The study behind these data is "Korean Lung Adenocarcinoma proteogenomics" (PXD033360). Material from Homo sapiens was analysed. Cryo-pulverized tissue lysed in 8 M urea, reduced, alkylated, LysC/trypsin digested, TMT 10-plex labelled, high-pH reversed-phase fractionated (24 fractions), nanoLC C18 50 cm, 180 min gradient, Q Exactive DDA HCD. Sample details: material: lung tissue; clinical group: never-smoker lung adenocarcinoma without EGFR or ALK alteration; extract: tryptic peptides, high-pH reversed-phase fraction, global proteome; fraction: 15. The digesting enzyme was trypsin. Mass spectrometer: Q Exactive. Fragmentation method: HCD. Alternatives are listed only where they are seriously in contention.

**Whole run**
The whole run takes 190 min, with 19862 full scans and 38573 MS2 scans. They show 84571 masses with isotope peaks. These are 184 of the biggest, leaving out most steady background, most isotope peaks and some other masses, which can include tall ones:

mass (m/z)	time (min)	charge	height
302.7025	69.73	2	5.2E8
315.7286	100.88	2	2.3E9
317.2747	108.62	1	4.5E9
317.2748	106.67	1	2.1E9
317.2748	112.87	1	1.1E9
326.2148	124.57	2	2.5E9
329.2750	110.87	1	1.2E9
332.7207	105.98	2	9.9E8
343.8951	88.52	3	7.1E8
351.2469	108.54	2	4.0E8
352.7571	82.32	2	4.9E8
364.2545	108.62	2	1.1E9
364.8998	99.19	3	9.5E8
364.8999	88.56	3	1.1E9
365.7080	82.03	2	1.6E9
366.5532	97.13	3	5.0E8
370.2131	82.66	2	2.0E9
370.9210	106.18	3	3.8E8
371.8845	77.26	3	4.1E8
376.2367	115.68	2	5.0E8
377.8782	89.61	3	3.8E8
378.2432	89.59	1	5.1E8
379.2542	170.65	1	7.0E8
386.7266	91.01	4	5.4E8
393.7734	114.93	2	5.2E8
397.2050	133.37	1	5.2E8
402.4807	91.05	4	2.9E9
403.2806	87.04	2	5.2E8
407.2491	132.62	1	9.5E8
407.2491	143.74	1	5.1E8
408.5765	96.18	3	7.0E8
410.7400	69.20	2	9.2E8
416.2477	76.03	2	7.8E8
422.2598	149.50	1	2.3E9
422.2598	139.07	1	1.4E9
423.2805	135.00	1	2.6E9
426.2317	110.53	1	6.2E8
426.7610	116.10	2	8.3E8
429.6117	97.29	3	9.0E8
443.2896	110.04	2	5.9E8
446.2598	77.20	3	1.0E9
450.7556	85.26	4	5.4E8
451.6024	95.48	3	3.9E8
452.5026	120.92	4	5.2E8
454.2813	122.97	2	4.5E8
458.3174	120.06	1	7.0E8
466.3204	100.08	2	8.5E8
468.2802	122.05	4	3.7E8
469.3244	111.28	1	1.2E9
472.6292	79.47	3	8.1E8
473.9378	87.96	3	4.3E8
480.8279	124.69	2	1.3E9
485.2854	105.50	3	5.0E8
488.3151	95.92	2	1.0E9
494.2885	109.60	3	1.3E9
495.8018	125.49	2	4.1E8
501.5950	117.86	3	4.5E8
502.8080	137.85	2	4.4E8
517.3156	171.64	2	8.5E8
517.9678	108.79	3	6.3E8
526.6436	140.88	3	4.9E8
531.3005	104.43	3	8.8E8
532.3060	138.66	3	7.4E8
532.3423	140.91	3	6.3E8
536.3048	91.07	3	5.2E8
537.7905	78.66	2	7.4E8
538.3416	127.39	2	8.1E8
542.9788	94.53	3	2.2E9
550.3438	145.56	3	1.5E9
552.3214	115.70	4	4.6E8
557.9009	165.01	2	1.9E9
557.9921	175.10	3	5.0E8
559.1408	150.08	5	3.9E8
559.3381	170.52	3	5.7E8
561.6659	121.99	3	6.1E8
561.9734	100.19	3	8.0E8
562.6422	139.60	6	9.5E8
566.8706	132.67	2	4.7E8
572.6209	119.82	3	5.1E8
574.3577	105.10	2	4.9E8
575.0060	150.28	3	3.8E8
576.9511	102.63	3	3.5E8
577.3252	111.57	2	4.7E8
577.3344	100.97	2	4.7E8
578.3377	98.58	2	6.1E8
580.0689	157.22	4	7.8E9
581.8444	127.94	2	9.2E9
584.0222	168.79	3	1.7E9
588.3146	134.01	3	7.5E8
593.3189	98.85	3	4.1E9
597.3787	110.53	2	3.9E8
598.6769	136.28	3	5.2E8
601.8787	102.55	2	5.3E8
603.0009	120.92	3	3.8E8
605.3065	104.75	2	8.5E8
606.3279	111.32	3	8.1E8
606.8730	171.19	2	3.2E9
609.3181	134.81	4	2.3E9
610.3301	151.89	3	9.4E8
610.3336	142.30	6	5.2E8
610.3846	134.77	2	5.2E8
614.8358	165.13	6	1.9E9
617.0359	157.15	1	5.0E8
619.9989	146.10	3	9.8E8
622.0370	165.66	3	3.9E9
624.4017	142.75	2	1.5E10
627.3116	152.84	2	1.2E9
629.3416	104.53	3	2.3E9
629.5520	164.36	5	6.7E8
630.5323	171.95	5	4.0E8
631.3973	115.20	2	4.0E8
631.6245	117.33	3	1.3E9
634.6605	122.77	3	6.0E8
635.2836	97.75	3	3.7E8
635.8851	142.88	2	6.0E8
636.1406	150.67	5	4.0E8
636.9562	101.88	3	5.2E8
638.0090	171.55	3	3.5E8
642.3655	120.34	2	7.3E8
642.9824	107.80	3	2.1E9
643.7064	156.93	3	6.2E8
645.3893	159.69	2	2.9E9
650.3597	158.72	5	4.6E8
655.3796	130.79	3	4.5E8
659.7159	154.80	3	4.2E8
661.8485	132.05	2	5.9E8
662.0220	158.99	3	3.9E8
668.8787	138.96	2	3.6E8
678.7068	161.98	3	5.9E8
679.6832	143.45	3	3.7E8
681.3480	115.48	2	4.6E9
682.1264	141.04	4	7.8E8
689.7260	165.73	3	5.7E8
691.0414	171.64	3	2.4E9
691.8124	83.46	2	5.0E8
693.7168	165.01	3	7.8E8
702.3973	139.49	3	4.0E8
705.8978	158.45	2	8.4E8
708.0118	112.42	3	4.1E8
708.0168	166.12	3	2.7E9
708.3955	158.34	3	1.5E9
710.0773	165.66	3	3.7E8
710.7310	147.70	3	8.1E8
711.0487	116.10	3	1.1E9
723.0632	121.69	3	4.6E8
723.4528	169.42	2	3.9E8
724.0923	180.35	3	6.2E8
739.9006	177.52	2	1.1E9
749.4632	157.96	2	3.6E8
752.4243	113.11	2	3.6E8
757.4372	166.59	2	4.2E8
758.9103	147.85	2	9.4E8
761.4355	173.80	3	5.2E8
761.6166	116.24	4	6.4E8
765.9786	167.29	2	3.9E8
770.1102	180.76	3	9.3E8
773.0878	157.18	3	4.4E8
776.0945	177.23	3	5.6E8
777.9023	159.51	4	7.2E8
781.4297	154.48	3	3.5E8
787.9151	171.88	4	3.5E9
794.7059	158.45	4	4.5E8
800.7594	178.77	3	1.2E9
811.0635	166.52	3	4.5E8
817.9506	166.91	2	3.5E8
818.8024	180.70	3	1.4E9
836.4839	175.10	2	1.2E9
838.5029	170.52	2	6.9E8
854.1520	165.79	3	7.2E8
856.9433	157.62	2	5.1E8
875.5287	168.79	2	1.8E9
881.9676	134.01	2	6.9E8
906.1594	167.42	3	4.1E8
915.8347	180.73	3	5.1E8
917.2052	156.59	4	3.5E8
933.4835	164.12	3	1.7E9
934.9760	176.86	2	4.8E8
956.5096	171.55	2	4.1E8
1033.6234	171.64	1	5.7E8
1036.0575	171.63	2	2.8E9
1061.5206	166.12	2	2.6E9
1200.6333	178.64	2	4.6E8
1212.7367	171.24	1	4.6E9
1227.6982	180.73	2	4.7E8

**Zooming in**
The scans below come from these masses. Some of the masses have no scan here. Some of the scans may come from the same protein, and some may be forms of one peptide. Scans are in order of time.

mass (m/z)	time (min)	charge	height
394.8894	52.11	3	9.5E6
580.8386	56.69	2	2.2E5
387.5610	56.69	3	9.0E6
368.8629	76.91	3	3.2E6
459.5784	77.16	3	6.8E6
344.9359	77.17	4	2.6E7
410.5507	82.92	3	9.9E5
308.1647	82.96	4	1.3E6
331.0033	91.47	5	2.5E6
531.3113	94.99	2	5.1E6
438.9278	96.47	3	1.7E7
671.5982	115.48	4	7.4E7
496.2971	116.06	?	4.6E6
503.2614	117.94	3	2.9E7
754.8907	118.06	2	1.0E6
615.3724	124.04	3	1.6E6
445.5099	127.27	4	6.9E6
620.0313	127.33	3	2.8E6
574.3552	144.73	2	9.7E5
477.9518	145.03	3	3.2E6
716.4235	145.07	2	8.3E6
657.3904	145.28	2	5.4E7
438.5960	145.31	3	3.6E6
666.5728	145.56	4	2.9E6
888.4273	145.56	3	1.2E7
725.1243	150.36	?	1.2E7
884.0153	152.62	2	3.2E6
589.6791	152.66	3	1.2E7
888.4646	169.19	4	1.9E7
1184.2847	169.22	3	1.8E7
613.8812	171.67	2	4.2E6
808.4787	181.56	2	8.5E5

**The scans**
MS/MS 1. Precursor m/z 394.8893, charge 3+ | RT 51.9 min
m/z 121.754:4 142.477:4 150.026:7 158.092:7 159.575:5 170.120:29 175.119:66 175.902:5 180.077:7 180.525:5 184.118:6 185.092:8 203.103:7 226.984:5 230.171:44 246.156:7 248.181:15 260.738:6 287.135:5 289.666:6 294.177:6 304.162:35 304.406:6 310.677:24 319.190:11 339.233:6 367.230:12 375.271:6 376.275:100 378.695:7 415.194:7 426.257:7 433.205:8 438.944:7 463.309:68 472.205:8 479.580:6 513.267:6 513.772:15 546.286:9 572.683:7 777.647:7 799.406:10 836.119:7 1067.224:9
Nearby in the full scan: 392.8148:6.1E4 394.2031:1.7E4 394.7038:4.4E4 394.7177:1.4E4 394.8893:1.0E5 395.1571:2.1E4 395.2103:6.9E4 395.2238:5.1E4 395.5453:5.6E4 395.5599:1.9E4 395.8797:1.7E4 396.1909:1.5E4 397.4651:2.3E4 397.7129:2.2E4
Peak assignments:
y1+ +R: 175.119
y2+ +E: 304.162
y3+ +E: 433.205
y4+ +L: 546.286
b1+ +(+229.16)-H: 367.230
b1++: 184.118
b3++ +NR: 319.190
y1-NH3+: 158.092
y2-NH3+: 287.135
y3-H2O+: 415.194
y6-NH3+: 799.406
b3-NH3++: 310.677
a1+: 339.233
cleaved tag: 230.171
Matches: {"(+229.16)-HNRLEER": "80%"}
Source protein: Eukaryotic translation initiation factor 3 subunit A (EIF3A, Q14152), if the peptide is right

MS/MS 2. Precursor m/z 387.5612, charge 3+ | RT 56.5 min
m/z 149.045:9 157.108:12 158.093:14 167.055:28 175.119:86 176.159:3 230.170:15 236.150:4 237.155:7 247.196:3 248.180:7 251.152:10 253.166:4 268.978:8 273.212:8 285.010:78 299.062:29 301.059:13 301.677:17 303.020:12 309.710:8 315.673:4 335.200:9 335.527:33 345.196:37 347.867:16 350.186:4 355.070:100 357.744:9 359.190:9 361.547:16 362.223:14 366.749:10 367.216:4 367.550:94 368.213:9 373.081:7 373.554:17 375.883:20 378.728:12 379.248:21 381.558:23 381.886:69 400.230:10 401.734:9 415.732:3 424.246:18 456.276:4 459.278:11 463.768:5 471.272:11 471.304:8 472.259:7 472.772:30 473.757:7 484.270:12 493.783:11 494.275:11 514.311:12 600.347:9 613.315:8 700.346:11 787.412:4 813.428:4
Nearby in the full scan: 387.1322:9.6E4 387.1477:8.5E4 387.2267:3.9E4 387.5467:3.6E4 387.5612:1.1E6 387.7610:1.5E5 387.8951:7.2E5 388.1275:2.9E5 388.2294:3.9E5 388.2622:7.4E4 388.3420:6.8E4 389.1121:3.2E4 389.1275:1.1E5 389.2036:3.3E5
Peak assignments:
y1+ +R: 175.119
b1+ +(+229.16)-D: 345.196
b2++ +R: 251.152
b3++ +E: 315.673
b4++ +S: 359.190
b5++ +L: 415.732
b6++ +R: 493.783
y1-H2O+: 157.108
y1-NH3+: 158.093
y4-NH3+: 514.311
y6-NH3++: 400.230
b2-NH3+: 484.270
b3-NH3+: 613.315
b4-NH3+: 700.346
b4-H2O++: 350.186
b5-NH3+: 813.428
prec-H2O+++: 381.558
prec-NH3+++: 381.886
cleaved tag: 230.170
Matches: {"(+229.16)-DRESLRR": "98%"}
Source protein: Eukaryotic translation initiation factor 3 subunit A (EIF3A, Q14152)

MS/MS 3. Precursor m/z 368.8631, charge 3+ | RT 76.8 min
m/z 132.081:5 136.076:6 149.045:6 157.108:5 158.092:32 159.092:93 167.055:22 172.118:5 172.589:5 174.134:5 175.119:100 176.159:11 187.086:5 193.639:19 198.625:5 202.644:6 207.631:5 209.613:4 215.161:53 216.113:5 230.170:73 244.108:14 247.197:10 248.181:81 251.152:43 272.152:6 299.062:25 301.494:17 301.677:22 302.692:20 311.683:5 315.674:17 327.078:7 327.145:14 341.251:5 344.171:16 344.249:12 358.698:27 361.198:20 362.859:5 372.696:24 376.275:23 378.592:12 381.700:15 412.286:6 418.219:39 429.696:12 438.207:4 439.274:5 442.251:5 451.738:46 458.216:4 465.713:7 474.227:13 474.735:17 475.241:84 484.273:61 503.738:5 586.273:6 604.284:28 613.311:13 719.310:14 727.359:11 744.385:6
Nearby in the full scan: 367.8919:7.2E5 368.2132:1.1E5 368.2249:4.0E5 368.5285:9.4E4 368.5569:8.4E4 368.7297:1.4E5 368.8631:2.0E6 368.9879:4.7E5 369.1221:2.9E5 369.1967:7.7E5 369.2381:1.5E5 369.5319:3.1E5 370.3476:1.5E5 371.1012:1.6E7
Peak assignments:
y1+ +R: 175.119
y2+ +W: 361.198
y3+ +G: 418.219
y3++: 209.613
y4+ +G: 475.241
y5+ +E: 604.284
y6+ +D: 719.310
b1++ +(+229.16)-R: 193.639
b2++ +D: 251.152
b3++ +E: 315.674
b5+ +GG: 744.385
b5++: 372.696
y1-H2O+: 157.108
y1-NH3+: 158.092
y2-NH3+: 344.171
y2-NH3++: 172.589
y4-NH3+: 458.216
y5-H2O+: 586.273
b2-NH3+: 484.273
b3-NH3+: 613.311
b5-NH3+: 727.359
prec-H2O+++: 362.859
int(GW-CO): 216.113
int(GW): 244.108
imm. W: 159.092
cleaved tag: 230.170
Matches: {"(+229.16)-RDEGGWR": "99%"}
Source protein: Eukaryotic translation initiation factor 3 subunit A (EIF3A, Q14152)

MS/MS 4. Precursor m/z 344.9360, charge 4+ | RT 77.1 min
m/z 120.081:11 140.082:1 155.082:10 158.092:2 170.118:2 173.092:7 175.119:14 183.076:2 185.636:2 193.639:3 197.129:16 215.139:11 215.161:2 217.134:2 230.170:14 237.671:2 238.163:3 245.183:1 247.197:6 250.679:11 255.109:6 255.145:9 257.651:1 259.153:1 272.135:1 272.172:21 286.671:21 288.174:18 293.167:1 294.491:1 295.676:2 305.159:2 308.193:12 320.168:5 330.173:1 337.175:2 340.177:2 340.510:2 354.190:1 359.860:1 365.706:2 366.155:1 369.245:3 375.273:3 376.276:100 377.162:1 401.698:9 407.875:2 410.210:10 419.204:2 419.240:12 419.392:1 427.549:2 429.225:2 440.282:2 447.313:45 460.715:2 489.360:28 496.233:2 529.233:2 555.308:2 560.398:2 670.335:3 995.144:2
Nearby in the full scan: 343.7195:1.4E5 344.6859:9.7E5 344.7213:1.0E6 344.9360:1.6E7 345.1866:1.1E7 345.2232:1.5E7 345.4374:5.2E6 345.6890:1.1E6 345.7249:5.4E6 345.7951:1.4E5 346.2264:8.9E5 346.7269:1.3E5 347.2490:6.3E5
Peak assignments:
y1+ +R: 175.119
y2+ +P: 272.172
y3+ +F: 419.240
y4++ +R: 288.174
y7++ +DDD: 460.715
y8++ +A: 496.233
b1++ +(+229.16)-R: 193.639
b3++ +AD: 286.671
b5++ +DD: 401.698
b6+++ +R: 320.168
y1-NH3+: 158.092
y2-NH3+: 255.145
y5-NH3++: 337.175
b2-NH3+: 440.282
b3-NH3+: 555.308
b4-NH3+: 670.335
int(DRF): 419.204
imm. F: 120.081
cleaved tag: 230.170
Matches: {"(+229.16)-RADDDRFPR": "99%"}
Source protein: Eukaryotic translation initiation factor 3 subunit A (EIF3A, Q14152)

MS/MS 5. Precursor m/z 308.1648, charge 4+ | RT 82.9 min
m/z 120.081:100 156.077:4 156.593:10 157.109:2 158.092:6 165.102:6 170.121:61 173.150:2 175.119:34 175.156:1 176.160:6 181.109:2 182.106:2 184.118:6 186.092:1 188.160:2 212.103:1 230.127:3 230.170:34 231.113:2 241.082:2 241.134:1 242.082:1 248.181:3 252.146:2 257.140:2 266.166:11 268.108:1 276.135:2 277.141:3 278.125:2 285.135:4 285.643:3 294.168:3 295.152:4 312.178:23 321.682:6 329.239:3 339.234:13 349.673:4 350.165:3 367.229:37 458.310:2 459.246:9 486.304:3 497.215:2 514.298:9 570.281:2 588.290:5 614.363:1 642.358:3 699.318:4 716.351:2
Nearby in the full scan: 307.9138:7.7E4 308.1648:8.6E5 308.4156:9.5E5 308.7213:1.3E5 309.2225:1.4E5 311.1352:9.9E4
Peak assignments:
y1+ +R: 175.119
y2+ +H: 312.178
y2++: 156.593
y3+ +F: 459.246
y3++: 230.127
y4+ +E: 588.290
y5+ +Q: 716.351
b1+ +(+229.16)-H: 367.229
b1++: 184.118
b2+ +F: 514.298
b3+ +Q: 642.358
b3++: 321.682
y1-H2O+: 157.109
y1-NH3+: 158.092
y2-H2O+: 294.168
y2-NH3+: 295.152
y4-H2O+: 570.281
y4-H2O++: 285.643
y5-NH3+: 699.318
y5-H2O++: 349.673
y5-NH3++: 350.165
a1+: 339.234
a2+: 486.304
a3+: 614.363
int(FH-CO): 257.140
int(FQ): 276.135
int(FH): 285.135
imm. F: 120.081
cleaved tag: 230.170
Matches: {"(+229.16)-HFQEFHR": "99%"}
Source protein: Phospholipase D1 (PLD1, Q13393)

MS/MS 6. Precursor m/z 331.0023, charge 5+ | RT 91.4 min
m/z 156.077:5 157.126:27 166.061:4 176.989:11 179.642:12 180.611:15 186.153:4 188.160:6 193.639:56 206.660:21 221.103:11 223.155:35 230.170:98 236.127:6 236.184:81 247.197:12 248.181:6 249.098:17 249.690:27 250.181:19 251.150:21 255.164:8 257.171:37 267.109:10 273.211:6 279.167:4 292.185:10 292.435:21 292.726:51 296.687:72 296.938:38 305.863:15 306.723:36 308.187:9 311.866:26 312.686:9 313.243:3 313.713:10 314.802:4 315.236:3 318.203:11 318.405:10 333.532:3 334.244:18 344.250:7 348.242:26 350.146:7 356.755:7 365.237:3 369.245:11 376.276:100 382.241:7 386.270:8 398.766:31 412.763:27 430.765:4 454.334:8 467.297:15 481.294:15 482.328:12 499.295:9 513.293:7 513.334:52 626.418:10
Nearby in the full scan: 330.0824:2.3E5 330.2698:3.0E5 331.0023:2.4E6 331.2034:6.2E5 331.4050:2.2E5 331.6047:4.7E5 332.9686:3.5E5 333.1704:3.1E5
Peak assignments:
y1+ +K(+229.16): 376.276
y2+ +H: 513.334
y2++: 257.171
y3+ +I: 626.418
y3++: 313.713
y4++ +H: 382.241
y4+++: 255.164
b1+ +(+229.16)-R: 386.270
b1++: 193.639
b2++ +I: 250.181
b3++ +L: 306.723
b6++ +M(+15.99)EH: 513.293
b2-NH3+: 482.328
prec-CH4SO^5: 318.203
cleaved tag: 230.170
prec-CH4SO^5 13C: 318.405
Matches: {"(+229.16)-RILM(+15.99)EHIHK(+229.16)": "99%"}
Source protein: Large ribosomal subunit protein eL19 (RPL19, P84098)

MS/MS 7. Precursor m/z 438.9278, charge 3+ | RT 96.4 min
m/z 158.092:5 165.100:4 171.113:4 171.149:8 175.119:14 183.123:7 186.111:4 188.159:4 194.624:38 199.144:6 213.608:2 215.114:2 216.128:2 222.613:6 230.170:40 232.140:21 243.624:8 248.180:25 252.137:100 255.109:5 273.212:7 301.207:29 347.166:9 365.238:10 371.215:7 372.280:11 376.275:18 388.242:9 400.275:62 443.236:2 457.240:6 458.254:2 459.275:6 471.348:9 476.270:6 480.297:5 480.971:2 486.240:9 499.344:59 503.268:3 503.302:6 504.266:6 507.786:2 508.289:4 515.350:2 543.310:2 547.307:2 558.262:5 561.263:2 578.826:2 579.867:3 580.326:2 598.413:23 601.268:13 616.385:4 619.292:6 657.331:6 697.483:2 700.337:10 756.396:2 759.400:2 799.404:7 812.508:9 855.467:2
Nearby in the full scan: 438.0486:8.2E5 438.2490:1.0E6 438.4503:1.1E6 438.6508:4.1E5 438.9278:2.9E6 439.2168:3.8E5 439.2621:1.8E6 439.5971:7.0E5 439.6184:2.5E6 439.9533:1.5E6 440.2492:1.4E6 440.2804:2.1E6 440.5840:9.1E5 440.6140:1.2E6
Peak assignments:
y1+ +R: 175.119
y2+ +G: 232.140
y3+ +R: 388.242
y3++: 194.624
y4+ +D: 503.268
y4++: 252.137
y8++: 458.254
y9++ +V: 507.786
b1+ +(+229.16)-A: 301.207
b2+ +V: 400.275
b3+ +V: 499.344
b4+ +V: 598.413
b5+ +V: 697.483
b6+ +D: 812.508
y1-NH3+: 158.092
y2-NH3+: 215.114
y3-NH3+: 371.215
y3-NH3++: 186.111
y4-NH3+: 486.240
y4-NH3++: 243.624
y5-NH3+: 601.268
y6-NH3+: 700.337
y7-NH3+: 799.404
a1+: 273.212
a2+: 372.280
a3+: 471.348
int(VV-CO): 171.149
int(VV): 199.144
cleaved tag: 230.170
Matches: {"(+229.16)-AVVVVDDRGR": "99%"}
Source protein: Paraspeckle component 1 (PSPC1, Q8WXF1)

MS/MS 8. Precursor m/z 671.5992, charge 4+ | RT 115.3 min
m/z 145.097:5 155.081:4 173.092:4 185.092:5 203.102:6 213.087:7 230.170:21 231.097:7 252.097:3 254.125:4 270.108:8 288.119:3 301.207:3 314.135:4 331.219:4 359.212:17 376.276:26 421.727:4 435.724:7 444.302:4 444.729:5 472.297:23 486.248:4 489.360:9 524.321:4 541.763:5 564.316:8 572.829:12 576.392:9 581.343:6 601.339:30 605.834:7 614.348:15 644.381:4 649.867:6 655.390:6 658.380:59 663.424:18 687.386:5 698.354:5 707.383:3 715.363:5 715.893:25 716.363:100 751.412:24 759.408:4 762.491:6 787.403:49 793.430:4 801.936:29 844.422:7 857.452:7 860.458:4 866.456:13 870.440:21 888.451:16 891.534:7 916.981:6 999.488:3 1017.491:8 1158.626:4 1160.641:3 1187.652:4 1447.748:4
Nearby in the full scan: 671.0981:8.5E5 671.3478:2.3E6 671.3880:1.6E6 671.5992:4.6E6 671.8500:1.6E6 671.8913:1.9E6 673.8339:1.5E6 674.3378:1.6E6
Peak assignments:
y1+ +K(+229.16): 376.276
y2+ +L: 489.360
b1+ +(+229.16)-E: 359.212
b2+ +L: 472.297
b4+ +DE: 716.363
b5+ +A: 787.403
b6+ +T: 888.451
b7+ +E: 1017.491
b4-H2O+: 698.354
b6-H2O+: 870.440
b7-H2O+: 999.488
a1+: 331.219
a2+: 444.302
a5+: 759.408
a6+: 860.458
int(AT-CO): 145.097
int(AT-H2O): 155.081
int(AT): 173.092
int(TE-CO): 203.102
int(TE-H2O): 213.087
int(TE): 231.097
cleaved tag: 230.170
Matches: {"(+229.16)-ELDEATESNEAM(+15.99)GREVNALK(+229.16) as its M+3 isotope": "85%"}
Source protein: Myosin-11 (MYH11, P35749)
Probable co-eluting peptide: (+229.16)-ELEDATETADAM(+15.99)NREVSSLK(+229.16) (4+), giving y3+ 576.392, b3+ 601.339, y4+ 663.424, y5+ 762.491, y6+ 891.534

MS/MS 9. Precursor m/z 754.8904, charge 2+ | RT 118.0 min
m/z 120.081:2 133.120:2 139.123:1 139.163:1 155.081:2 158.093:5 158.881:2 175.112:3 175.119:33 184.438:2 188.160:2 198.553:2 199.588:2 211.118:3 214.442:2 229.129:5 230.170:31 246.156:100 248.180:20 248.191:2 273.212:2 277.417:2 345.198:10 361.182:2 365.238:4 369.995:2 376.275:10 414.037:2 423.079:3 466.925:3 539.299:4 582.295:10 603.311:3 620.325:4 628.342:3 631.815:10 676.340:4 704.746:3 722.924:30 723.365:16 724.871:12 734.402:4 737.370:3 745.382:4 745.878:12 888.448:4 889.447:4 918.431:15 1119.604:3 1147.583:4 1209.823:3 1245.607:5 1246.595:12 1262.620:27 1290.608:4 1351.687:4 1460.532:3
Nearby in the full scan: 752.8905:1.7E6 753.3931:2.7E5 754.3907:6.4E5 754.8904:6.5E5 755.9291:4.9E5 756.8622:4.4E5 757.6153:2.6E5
Peak assignments:
y1+ +R: 175.119
y2+ +A: 246.156
y3+ +D: 361.182
y5+ +LE: 603.311
y7+ +RE: 888.448
y9++ +FQ: 582.295
b1+ +(+229.16)-D: 345.198
b3+ +FQ: 620.325
b7+: 1147.583
b8+ +D: 1262.620
b8++: 631.815
y1-NH3+: 158.093
y2-NH3+: 229.129
b8-NH3+: 1245.607
a7+: 1119.604
prec-H2O++: 745.382
prec-NH3++: 745.878
imm. F: 120.081
cleaved tag: 230.170
y7+ 13C: 889.447
Matches: {"(+229.16)-DFQRELEDAR as its M+1 isotope": "99%"}
Source protein: Myosin-11 (MYH11, P35749)

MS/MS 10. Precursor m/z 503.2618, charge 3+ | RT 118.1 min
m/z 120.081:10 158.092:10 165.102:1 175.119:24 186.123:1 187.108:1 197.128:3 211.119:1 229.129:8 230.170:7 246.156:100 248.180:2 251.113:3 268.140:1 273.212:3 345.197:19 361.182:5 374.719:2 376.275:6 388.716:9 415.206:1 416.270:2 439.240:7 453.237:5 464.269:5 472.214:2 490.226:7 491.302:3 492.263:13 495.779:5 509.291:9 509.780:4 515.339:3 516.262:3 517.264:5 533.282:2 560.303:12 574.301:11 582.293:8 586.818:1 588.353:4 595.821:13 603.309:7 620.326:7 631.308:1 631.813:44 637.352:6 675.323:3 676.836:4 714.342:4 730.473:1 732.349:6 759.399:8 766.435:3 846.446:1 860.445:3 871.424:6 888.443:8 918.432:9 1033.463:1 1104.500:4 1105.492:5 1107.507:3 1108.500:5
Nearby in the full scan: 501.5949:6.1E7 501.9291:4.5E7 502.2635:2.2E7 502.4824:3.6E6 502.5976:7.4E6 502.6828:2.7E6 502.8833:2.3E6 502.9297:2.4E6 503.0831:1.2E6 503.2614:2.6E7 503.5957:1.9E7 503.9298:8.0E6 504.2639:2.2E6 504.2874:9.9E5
Peak assignments:
y1+ +R: 175.119
y2+ +A: 246.156
y3+ +D: 361.182
y4+ +E: 490.226
y5+ +L: 603.309
y6+ +E: 732.349
y9++ +FQR: 582.293
b1+ +(+229.16)-D: 345.197
b2+ +F: 492.263
b3+ +Q: 620.326
b4++ +R: 388.716
b5++ +E: 453.237
b6++ +L: 509.780
b7++ +E: 574.301
b8++ +D: 631.813
y1-NH3+: 158.092
y2-NH3+: 229.129
y4-H2O+: 472.214
y6-H2O+: 714.342
y7-NH3+: 871.424
b4-NH3+: 759.399
a2+: 464.269
imm. F: 120.081
cleaved tag: 230.170
Matches: {"(+229.16)-DFQRELEDAR": "99%"}
Source protein: Myosin-11 (MYH11, P35749)

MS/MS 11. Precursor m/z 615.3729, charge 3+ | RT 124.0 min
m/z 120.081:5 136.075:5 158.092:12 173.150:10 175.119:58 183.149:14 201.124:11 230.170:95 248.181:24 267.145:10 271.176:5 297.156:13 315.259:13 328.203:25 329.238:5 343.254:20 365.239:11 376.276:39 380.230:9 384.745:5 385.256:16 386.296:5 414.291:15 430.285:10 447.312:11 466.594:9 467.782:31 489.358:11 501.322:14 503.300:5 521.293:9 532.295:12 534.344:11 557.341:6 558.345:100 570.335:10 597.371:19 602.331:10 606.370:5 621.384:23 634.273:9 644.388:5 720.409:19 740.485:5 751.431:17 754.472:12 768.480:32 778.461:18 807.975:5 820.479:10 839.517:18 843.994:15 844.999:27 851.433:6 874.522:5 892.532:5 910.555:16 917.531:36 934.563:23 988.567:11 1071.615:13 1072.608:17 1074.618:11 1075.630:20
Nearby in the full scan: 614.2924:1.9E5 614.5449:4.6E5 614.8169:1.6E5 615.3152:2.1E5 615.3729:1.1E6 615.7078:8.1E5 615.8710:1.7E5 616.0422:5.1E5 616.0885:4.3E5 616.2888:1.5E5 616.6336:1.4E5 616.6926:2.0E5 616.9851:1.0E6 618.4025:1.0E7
Peak assignments:
y1+ +R: 175.119
y3+ +PL: 385.256
y8+: 934.563
y8++: 467.782
y9++ +A: 503.300
y15++: 751.431
b1+ +(+229.16)-L: 343.254
b2+ +A: 414.291
b3+ +S: 501.322
b4+ +G: 558.345
b6+ +PL: 768.480
b7+ +A: 839.517
b8+ +A: 910.555
y1-NH3+: 158.092
y2-NH3+: 271.176
y5-NH3+: 621.384
y7-NH3+: 820.479
y8-NH3+: 917.531
y9-NH3+: 988.567
a1+: 315.259
a2+: 386.296
a6+: 740.485
int(PAQ): 297.156
cleaved tag: 230.170
Matches: {"(+229.16)-LASGPLAAPAQPRPLR": "99%"}
Source protein: Rho guanine nucleotide exchange factor 17 (ARHGEF17, Q96PE2)

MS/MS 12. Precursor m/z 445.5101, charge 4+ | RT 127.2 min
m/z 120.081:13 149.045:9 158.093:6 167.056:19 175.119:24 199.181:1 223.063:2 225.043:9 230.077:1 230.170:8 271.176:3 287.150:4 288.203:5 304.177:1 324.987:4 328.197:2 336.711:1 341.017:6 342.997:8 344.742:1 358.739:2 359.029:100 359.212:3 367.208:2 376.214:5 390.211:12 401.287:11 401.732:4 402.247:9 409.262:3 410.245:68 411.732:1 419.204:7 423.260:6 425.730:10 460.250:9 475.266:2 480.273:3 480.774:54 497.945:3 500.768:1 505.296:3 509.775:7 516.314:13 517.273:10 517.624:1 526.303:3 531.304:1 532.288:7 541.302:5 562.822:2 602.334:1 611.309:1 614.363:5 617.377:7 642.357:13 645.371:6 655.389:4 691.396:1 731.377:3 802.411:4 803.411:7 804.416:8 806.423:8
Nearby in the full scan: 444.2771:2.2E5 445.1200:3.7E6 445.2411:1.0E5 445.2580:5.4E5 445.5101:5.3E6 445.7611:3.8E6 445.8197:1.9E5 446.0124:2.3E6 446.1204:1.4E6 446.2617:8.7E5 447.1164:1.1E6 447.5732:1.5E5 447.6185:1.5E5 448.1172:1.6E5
Peak assignments:
y1+ +R: 175.119
y2+ +I: 288.203
y3+ +L: 401.287
y4+ +D: 516.314
y5++ +R: 336.711
y6++ +F: 410.245
b1+ +(+229.16)-E: 359.212
b2++ +K(+229.16): 358.739
b3++ +E: 423.260
b4++ +D: 480.774
b7+++ +FRD: 460.250
b8+++ +L: 497.945
y1-NH3+: 158.093
y2-NH3+: 271.176
y5-NH3+: 655.389
y5-NH3++: 328.197
y6-NH3++: 401.732
int(FR): 304.177
int(DFR): 419.204
int(FRDL): 532.288
int(K(+229.16)ED): 602.334
imm. F: 120.081
cleaved tag: 230.170
Matches: {"(+229.16)-EK(+229.16)EDFRDLIR": "99%"}
Source protein: NEDD8-activating enzyme E1 regulatory subunit (NAE1, Q13564)

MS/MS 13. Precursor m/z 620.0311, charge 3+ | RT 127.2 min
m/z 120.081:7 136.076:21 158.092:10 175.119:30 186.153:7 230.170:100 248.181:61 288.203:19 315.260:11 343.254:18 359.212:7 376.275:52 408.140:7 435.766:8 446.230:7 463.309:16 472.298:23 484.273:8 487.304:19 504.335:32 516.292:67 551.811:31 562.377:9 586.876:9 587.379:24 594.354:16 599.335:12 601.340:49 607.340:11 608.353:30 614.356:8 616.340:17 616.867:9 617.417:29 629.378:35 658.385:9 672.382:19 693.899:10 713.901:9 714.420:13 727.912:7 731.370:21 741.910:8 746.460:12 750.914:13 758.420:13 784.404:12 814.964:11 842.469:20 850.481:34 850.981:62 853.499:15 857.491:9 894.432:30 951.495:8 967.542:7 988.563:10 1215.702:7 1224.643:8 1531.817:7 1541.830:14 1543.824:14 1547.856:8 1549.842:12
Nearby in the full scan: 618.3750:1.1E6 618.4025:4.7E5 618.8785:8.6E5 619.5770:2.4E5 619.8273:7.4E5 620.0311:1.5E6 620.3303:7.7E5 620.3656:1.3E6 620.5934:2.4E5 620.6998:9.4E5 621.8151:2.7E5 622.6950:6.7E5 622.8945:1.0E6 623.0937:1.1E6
Peak assignments:
y1+ +K(+229.16): 376.275
y2+ +Q: 504.335
y3+ +L: 617.417
y4+ +E: 746.460
y6+ +NQ: 988.563
y8++ +LR: 629.378
y9++ +E: 693.899
y10++ +E: 758.420
b1+ +(+229.16)-L: 343.254
b2+ +E: 472.298
b3+ +E: 601.340
b4+ +L: 714.420
b5++ +R: 435.766
b10++: 741.910
y2-NH3+: 487.304
y5-NH3+: 857.491
b5-NH3+: 853.499
b6-NH3+: 967.542
b6-NH3++: 484.273
b8-NH3+: 1224.643
a1+: 315.260
prec-NH3+++: 614.356
cleaved tag: 230.170
Matches: {"(+229.16)-LEELRNQELQK(+229.16)": "99%"}
Source protein: Paraspeckle component 1 (PSPC1, Q8WXF1)

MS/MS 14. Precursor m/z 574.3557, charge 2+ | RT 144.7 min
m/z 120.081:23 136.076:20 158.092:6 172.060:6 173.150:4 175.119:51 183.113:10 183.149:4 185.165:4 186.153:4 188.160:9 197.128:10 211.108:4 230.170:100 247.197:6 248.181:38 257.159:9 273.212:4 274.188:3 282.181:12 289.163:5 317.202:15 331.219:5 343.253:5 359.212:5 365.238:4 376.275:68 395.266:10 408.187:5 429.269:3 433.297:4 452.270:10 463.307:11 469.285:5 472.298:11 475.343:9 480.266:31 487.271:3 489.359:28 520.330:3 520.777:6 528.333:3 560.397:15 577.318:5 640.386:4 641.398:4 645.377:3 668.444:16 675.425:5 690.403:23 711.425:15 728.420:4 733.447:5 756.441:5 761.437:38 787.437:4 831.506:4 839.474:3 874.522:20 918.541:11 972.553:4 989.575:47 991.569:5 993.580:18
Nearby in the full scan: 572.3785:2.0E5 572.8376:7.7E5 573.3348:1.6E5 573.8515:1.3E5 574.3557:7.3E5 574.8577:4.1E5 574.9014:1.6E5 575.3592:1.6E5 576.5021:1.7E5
Peak assignments:
y1+ +R: 175.119
y2+ +V: 274.188
y6+: 668.444
y7+ +Y: 831.506
b1+ +(+229.16)-S: 317.202
b2+ +Y: 480.266
b3+ +P: 577.318
b4+ +L: 690.403
b5+ +A: 761.437
b6+ +L: 874.522
y1-NH3+: 158.092
y2-NH3+: 257.159
a2+: 452.270
a5+: 733.447
int(PLA): 282.181
int(PLAL): 395.266
imm. Y: 136.076
cleaved tag: 230.170
Matches: {"(+229.16)-SYPLALVR": "99%"}
Source protein: Mitochondrial adenyl nucleotide antiporter SLC25A24 (SLC25A24, Q6NUK1) (or a close relative)

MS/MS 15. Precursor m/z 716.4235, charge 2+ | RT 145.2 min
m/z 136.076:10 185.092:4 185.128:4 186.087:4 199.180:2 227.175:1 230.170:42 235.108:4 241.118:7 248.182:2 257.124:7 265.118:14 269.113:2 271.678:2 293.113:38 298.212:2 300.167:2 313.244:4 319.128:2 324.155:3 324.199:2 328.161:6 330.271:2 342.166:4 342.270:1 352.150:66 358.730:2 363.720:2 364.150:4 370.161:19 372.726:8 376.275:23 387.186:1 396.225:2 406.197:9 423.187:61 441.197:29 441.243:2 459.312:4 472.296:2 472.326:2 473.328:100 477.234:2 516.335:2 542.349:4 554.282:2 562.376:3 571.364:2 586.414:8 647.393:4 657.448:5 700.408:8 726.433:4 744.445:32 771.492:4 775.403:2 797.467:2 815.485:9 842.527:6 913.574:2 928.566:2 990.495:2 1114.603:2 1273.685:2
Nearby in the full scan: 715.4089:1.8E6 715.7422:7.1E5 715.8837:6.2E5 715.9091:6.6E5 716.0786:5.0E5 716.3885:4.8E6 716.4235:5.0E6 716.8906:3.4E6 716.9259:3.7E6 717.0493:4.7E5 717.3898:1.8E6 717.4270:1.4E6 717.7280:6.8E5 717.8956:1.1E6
Peak assignments:
y1+ +K(+229.16): 376.275
y2+ +P: 473.328
y3+ +I: 586.414
y4+ +A: 657.448
y5+ +N: 771.492
y6+ +A: 842.527
y7+ +A: 913.574
b2+ +YE: 293.113
b3+ +I: 406.197
b7+: 775.403
a2+: 265.118
int(AAN): 257.124
int(ILA): 298.212
int(AANA): 328.161
int(NAIP): 396.225
imm. Y: 136.076
cleaved tag: 230.170
Matches: {"YEILAANAIPK(+229.16)": "99%"}
Source protein: Myosin-11 (MYH11, P35749)

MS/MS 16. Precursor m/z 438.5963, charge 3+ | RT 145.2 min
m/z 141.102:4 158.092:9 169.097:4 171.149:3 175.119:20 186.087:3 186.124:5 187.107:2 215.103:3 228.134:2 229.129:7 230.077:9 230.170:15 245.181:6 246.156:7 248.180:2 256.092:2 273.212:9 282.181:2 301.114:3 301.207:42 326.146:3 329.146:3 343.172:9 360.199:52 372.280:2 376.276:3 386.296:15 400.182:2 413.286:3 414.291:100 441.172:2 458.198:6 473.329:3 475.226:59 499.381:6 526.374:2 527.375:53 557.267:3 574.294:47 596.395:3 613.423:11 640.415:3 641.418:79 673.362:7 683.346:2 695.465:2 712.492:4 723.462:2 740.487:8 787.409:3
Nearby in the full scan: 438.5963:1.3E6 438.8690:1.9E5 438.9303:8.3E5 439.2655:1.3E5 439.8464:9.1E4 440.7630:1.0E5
Peak assignments:
y1+ +R: 175.119
y2+ +A: 246.156
y3+ +N: 360.199
y4+ +D: 475.226
y5+ +V: 574.294
y6+ +V: 673.362
y7+ +N: 787.409
b1+ +(+229.16)-A: 301.207
b2+ +L: 414.291
b3+ +L: 527.375
b4+ +N: 641.418
b5+ +V: 740.487
y1-NH3+: 158.092
y2-NH3+: 229.129
y3-NH3+: 343.172
y4-NH3+: 458.198
y5-NH3+: 557.267
b5-NH3+: 723.462
a1+: 273.212
a2+: 386.296
a3+: 499.381
a4+: 613.423
a5+: 712.492
int(NA): 186.087
int(VD-CO): 187.107
int(VD): 215.103
int(LN): 228.134
int(DN): 230.077
int(DNA): 301.114
int(VDN): 329.146
int(VDNA): 400.182
cleaved tag: 230.170
Matches: {"(+229.16)-ALLNVVDNAR": "99%"}
Source protein: 5'-3' exonuclease PLD3 (PLD3, Q8IV08)

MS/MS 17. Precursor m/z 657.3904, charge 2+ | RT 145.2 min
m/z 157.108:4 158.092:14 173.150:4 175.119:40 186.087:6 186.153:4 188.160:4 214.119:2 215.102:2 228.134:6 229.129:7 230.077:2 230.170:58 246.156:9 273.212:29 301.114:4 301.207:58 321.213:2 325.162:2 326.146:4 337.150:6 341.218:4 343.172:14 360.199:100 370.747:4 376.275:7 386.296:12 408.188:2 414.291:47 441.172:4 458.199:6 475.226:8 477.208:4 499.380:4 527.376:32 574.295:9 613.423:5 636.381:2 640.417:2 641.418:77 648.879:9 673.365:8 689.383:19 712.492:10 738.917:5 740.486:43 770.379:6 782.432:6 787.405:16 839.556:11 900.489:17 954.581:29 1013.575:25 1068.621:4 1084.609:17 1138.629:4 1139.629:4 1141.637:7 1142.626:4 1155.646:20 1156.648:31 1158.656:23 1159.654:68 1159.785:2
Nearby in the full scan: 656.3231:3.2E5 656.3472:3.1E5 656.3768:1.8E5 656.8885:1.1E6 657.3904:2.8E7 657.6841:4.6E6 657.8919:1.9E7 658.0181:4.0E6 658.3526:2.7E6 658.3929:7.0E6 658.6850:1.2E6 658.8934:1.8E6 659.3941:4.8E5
The same neutral mass as scan 16, in a different charge state and at about the same time. Shared peaks include that scan's b5+, y1+, y2+, y3+, y4+, y5+, y6+ and y7+.
Peak assignments:
y1+ +R: 175.119
y2+ +A: 246.156
y3+ +N: 360.199
y4+ +D: 475.226
y5+ +V: 574.295
y6+ +V: 673.365
y7+ +N: 787.405
y8+ +L: 900.489
y9+ +L: 1013.575
b1+ +(+229.16)-A: 301.207
b2+ +L: 414.291
b3+ +L: 527.376
b4+ +N: 641.418
b5+ +V: 740.486
b6+ +V: 839.556
b7+ +D: 954.581
b8+ +N: 1068.621
y1-H2O+: 157.108
y1-NH3+: 158.092
y2-NH3+: 229.129
y3-NH3+: 343.172
y4-NH3+: 458.199
y7-NH3+: 770.379
a1+: 273.212
a2+: 386.296
a3+: 499.380
a4+: 613.423
a5+: 712.492
prec-NH3++: 648.879
int(NA): 186.087
int(NV): 214.119
int(VD): 215.102
int(LN): 228.134
int(DN): 230.077
int(DNA): 301.114
int(LLN): 341.218
cleaved tag: 230.170
Matches: {"(+229.16)-ALLNVVDNAR": "99%"}
Source protein: 5'-3' exonuclease PLD3 (PLD3, Q8IV08)

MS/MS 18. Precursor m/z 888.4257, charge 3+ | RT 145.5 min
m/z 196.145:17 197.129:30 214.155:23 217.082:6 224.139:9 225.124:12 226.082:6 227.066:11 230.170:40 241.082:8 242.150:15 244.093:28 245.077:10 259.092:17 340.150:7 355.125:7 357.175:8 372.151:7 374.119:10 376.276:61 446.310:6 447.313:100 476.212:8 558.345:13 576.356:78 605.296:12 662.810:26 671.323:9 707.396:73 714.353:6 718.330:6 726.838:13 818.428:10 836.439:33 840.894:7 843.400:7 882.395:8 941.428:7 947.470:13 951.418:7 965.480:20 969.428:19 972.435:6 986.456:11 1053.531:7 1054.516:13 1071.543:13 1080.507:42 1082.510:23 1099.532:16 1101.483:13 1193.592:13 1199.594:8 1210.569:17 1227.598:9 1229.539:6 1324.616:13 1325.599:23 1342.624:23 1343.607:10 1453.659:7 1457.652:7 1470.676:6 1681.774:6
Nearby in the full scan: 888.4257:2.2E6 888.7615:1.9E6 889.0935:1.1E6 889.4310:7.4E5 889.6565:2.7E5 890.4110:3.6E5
Peak assignments:
y1+ +K(+229.16): 376.276
y2+ +A: 447.313
y3+ +E: 576.356
y4+ +M: 707.396
y5+ +E: 836.439
y6+ +E: 965.480
y7+ +D: 1080.507
y8+ +L: 1193.592
b2+ +QL: 242.150
b8+: 986.456
b9+ +L: 1099.532
b10+ +Q: 1227.598
b11+ +D: 1342.624
b12+ +Q: 1470.676
y3-H2O+: 558.345
y5-H2O+: 818.428
y6-H2O+: 947.470
b2-H2O+: 224.139
b2-NH3+: 225.124
b7-NH3+: 882.395
b8-NH3+: 969.428
b10-NH3+: 1210.569
b10-H2O++: 605.296
b11-H2O+: 1324.616
b11-NH3+: 1325.599
b11-H2O++: 662.810
b12-NH3+: 1453.659
b12-H2O++: 726.838
b14-NH3+: 1681.774
b14-H2O++: 840.894
a2+: 214.155
a9+: 1071.543
a10+: 1199.594
int(DE-CO): 217.082
int(DE-H2O): 227.066
int(EE-H2O): 241.082
int(QD): 244.093
int(DE): 245.077
int(EE): 259.092
int(LQD): 357.175
int(QDQ): 372.151
int(DEE): 374.119
cleaved tag: 230.170
Matches: {"QLEEERNSLQDQLDEEMEAK(+229.16)": "99%"}
Source protein: Myosin-11 (MYH11, P35749)

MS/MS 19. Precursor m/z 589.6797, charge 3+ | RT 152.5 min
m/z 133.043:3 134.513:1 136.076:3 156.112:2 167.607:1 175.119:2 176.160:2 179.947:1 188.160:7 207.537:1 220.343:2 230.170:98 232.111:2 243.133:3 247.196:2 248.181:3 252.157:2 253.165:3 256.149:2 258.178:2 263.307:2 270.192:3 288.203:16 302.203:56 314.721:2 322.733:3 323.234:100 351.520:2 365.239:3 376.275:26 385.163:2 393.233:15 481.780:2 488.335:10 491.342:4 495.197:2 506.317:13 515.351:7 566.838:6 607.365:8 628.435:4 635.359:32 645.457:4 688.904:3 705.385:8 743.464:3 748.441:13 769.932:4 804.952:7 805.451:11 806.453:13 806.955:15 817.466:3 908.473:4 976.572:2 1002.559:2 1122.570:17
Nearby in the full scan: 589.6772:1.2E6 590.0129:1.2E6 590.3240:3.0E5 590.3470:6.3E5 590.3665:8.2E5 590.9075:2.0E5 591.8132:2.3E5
Peak assignments:
y1+ +K(+229.16): 376.275
y3+ +LR: 645.457
y3++: 323.234
y7++: 566.838
b1+ +(+229.16)-Y: 393.233
b2+ +L: 506.317
b3+ +E: 635.359
b4+ +L: 748.441
b5+ +C(+57.02): 908.473
b7+ +VD: 1122.570
y2-NH3+: 515.351
y2-NH3++: 258.178
y3-NH3+: 628.435
y3-NH3++: 314.721
y4-NH3+: 743.464
y6-NH3+: 1002.559
a1+: 365.239
a3+: 607.365
int(LE): 243.133
int(LR): 270.192
imm. C(cam): 133.043
imm. Y: 136.076
cleaved tag: 230.170
Matches: {"(+229.16)-YLELC(+57.02)VDLRK(+229.16)": "99%"}
Source protein: Eukaryotic translation initiation factor 3 subunit A (EIF3A, Q14152)

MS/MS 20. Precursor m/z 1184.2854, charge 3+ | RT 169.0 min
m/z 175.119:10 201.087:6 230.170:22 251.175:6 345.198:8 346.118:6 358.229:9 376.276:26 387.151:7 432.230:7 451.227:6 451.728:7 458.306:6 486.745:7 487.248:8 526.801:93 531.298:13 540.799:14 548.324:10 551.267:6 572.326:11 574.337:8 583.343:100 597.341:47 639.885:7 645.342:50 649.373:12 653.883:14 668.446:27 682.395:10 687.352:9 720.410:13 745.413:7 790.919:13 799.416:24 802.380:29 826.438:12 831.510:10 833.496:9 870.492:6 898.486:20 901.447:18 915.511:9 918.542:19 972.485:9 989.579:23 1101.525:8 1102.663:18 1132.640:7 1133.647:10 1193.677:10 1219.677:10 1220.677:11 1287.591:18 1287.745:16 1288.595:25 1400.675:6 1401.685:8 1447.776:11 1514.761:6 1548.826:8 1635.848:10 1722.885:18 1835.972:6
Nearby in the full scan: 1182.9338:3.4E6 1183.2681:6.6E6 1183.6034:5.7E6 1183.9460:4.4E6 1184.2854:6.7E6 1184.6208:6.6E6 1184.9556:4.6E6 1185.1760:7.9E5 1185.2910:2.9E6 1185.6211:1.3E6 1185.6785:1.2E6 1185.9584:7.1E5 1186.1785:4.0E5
Against scan 14, the neutral mass is about 2403.14 Da heavier. Recurring here: scan 14's y1+, y6+ and y7+.
Peak assignments:
y1+ +R: 175.119
y4+ +ALV: 458.306
y6+ +PL: 668.446
y7+ +Y: 831.510
y8+ +S: 918.542
y9+ +A: 989.579
y10+ +L: 1102.663
y12+ +GQ: 1287.745
y13+ +C(+57.02): 1447.776
y14+ +T: 1548.826
y15+ +S: 1635.848
y16+ +S: 1722.885
y17+ +L: 1835.972
b1+ +(+229.16)-D: 345.198
b2+ +S: 432.230
b3+ +V: 531.298
b4+ +N: 645.342
b6+ +PG: 799.416
b7+ +V: 898.486
b10-CH4SO+: 1193.677
a7+: 870.492
int(C(+57.02)GQ): 346.118
cleaved tag: 230.170
Matches: {"(+229.16)-DSVNPGVM(+15.99)VLLGC(+57.02)GALSSTC(+57.02)GQLASYPLALVR": "99%"}
Source protein: Mitochondrial adenyl nucleotide antiporter SLC25A24 (SLC25A24, Q6NUK1)

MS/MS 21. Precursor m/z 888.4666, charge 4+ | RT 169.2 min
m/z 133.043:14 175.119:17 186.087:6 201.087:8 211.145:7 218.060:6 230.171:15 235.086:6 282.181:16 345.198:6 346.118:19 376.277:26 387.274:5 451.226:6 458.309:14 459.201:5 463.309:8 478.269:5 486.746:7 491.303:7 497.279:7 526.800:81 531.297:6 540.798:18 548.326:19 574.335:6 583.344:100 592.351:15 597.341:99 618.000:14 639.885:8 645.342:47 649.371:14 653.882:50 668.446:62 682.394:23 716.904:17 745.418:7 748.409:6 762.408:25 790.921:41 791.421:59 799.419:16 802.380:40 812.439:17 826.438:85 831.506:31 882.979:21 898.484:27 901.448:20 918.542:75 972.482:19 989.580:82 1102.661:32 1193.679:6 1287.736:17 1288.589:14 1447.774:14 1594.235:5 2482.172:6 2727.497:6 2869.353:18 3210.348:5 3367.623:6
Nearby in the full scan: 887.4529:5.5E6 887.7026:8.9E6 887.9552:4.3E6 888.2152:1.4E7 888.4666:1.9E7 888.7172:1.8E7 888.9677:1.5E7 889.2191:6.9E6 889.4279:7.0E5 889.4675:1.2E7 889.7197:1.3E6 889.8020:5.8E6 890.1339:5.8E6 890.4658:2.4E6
The same neutral mass as scan 20, at another charge and at about the same time. Recurring here: that scan's y4+, y6+, y7+, y8+, y9+, y10+, y12+ and y13+.
Peak assignments:
y1+ +R: 175.119
y3+ +LV: 387.274
y4+ +A: 458.309
y6+ +PL: 668.446
y7+ +Y: 831.506
y8+ +S: 918.542
y9+ +A: 989.580
y10+ +L: 1102.661
y12+ +GQ: 1287.736
y13+ +C(+57.02): 1447.774
b1+ +(+229.16)-D: 345.198
b3+ +SV: 531.297
b4+ +N: 645.342
b6+ +PG: 799.419
b7+ +V: 898.484
b10-CH4SO+: 1193.679
int(PLA): 282.181
int(C(+57.02)GQ): 346.118
int(C(+57.02)GQL): 459.201
imm. C(cam): 133.043
cleaved tag: 230.171
Matches: {"(+229.16)-DSVNPGVM(+15.99)VLLGC(+57.02)GALSSTC(+57.02)GQLASYPLALVR": "90%"}
Source protein: Mitochondrial adenyl nucleotide antiporter SLC25A24 (SLC25A24, Q6NUK1)

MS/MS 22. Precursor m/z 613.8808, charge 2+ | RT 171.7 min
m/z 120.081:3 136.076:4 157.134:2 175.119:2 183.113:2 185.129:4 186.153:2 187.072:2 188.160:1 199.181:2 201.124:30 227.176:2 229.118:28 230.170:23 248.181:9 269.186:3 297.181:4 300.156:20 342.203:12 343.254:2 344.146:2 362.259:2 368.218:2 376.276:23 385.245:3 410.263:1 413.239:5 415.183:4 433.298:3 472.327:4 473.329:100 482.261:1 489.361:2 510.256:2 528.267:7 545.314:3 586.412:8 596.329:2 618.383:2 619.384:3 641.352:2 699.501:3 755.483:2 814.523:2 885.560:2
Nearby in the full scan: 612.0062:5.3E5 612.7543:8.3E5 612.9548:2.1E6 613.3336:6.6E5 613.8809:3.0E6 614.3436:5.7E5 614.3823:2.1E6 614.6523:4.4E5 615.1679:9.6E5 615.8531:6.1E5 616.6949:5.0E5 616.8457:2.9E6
Peak assignments:
y1+ +K(+229.16): 376.276
y2+ +P: 473.329
y3+ +I: 586.412
y4+ +L: 699.501
y5+ +D: 814.523
y6+ +A: 885.560
b2+ +DI: 229.118
b3+ +L: 342.203
b4+ +A: 413.239
b5+ +D: 528.267
b6+ +L: 641.352
b5-H2O+: 510.256
a2+: 201.124
a4+: 385.245
int(LA-CO): 157.134
int(LA): 185.129
int(AD): 187.072
int(IL-CO): 199.181
int(IL): 227.176
int(LAD): 300.156
cleaved tag: 230.170
Matches: {"DILADLIPK(+229.16)": "99%"}
Source protein: Citrate synthase, mitochondrial (CS, O75390)

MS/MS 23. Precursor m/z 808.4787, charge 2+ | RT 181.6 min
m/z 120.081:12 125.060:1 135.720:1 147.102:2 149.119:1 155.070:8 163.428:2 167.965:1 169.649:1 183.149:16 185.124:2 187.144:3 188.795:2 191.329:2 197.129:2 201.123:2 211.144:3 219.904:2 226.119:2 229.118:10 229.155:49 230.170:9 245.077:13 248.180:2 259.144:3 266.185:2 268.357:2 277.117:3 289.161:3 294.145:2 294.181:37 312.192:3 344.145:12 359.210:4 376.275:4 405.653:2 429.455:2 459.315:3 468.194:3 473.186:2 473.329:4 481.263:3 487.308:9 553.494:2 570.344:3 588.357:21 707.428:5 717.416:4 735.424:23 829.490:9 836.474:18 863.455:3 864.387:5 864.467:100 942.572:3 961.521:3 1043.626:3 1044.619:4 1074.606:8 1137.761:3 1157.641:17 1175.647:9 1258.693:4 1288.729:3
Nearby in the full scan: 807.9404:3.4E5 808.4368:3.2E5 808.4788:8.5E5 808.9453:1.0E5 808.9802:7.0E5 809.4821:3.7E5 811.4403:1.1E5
Peak assignments:
y2+ +PI: 229.155
b3+ +(+229.16)-GSL: 487.308
b4+ +T: 588.357
b5+ +F: 735.424
b6+ +E: 864.467
b7+ +P: 961.521
b8+ +L: 1074.606
b9+ +T: 1175.647
b10+ +L: 1288.729
y2-H2O+: 211.144
b4-H2O+: 570.344
b5-H2O+: 717.416
b9-H2O+: 1157.641
a3+: 459.315
a5+: 707.428
a6+: 836.474
int(VP): 197.129
int(SL): 201.123
int(FE): 277.117
int(PLT-H2O): 294.181
int(PLT): 312.192
imm. F: 120.081
cleaved tag: 230.170
Matches: {"(+229.16)-GSLTFEPLTLVPI": "99%"}
Source protein: Isoform 3 of Xaa-Pro aminopeptidase 1 (XPNPEP1, Q9NQW7-3) (or a close relative)

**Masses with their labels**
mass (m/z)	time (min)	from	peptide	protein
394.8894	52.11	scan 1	(+229.16)-HNRLEER (uncertain)	EIF3A, if the peptide is right
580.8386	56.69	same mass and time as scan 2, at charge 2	(+229.16)-DRESLRR	EIF3A
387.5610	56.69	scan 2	(+229.16)-DRESLRR	EIF3A
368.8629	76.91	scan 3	(+229.16)-RDEGGWR	EIF3A
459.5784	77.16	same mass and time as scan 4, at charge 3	(+229.16)-RADDDRFPR	EIF3A
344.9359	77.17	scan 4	(+229.16)-RADDDRFPR	EIF3A
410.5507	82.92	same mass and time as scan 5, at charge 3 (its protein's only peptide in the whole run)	(+229.16)-HFQEFHR	PLD1 (rests on one peptide)
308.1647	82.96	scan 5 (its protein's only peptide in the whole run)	(+229.16)-HFQEFHR	PLD1 (rests on one peptide)
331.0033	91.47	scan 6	(+229.16)-RILM(+15.99)EHIHK(+229.16)	RPL19
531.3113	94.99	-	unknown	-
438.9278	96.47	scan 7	(+229.16)-AVVVVDDRGR	PSPC1
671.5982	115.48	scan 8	(+229.16)-ELDEATESNEAM(+15.99)GREVNALK(+229.16) as its M+3 isotope	MYH11
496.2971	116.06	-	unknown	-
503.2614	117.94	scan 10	(+229.16)-DFQRELEDAR	MYH11
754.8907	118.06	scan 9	(+229.16)-DFQRELEDAR as its M+1 isotope	MYH11
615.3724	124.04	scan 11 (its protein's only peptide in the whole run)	(+229.16)-LASGPLAAPAQPRPLR	ARHGEF17 (rests on one peptide)
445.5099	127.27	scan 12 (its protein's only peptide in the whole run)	(+229.16)-EK(+229.16)EDFRDLIR	NAE1 (rests on one peptide)
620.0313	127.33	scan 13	(+229.16)-LEELRNQELQK(+229.16)	PSPC1
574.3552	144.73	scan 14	(+229.16)-SYPLALVR	SLC25A24 (or a close relative)
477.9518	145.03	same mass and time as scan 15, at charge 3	YEILAANAIPK(+229.16)	MYH11
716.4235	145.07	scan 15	YEILAANAIPK(+229.16)	MYH11
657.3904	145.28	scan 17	(+229.16)-ALLNVVDNAR	PLD3
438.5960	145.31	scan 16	(+229.16)-ALLNVVDNAR	PLD3
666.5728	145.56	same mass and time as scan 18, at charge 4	QLEEERNSLQDQLDEEMEAK(+229.16)	MYH11
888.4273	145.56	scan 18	QLEEERNSLQDQLDEEMEAK(+229.16)	MYH11
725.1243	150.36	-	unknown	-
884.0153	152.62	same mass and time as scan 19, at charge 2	(+229.16)-YLELC(+57.02)VDLRK(+229.16)	EIF3A
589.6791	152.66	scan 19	(+229.16)-YLELC(+57.02)VDLRK(+229.16)	EIF3A
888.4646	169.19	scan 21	(+229.16)-DSVNPGVM(+15.99)VLLGC(+57.02)GALSSTC(+57.02)GQLASYPLALVR	SLC25A24
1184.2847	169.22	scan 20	(+229.16)-DSVNPGVM(+15.99)VLLGC(+57.02)GALSSTC(+57.02)GQLASYPLALVR	SLC25A24
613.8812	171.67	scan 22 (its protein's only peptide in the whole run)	DILADLIPK(+229.16)	CS (rests on one peptide)
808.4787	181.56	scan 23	(+229.16)-GSLTFEPLTLVPI	XPNPEP1 (or a close relative)

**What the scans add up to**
- Scans 2, 3, 4 and 19: 4 peptides of Eukaryotic translation initiation factor 3 subunit A (EIF3A, Q14152). These scans cover residues 54-63, 1151-1159, 1243-1249 and 1361-1367 of its 1382 residues. Scan 1 may belong here too.
- Scans 7 and 13: 2 peptides of Paraspeckle component 1 (PSPC1, Q8WXF1). These scans cover residues 185-194 and 334-344 of its 523 residues.
- Scans 8, 9, 10, 15 and 18: 4 peptides of Myosin-11 (MYH11, P35749). These scans cover residues 728-738, 1340-1359, 1656-1665 and 1906-1925 of its 1972 residues.
- Scans 14, 20 and 21: 2 peptides of Mitochondrial adenyl nucleotide antiporter SLC25A24 (SLC25A24, Q6NUK1). These scans cover residues 379-410 of its 477 residues. 1 of the peptides could also come from a close relative.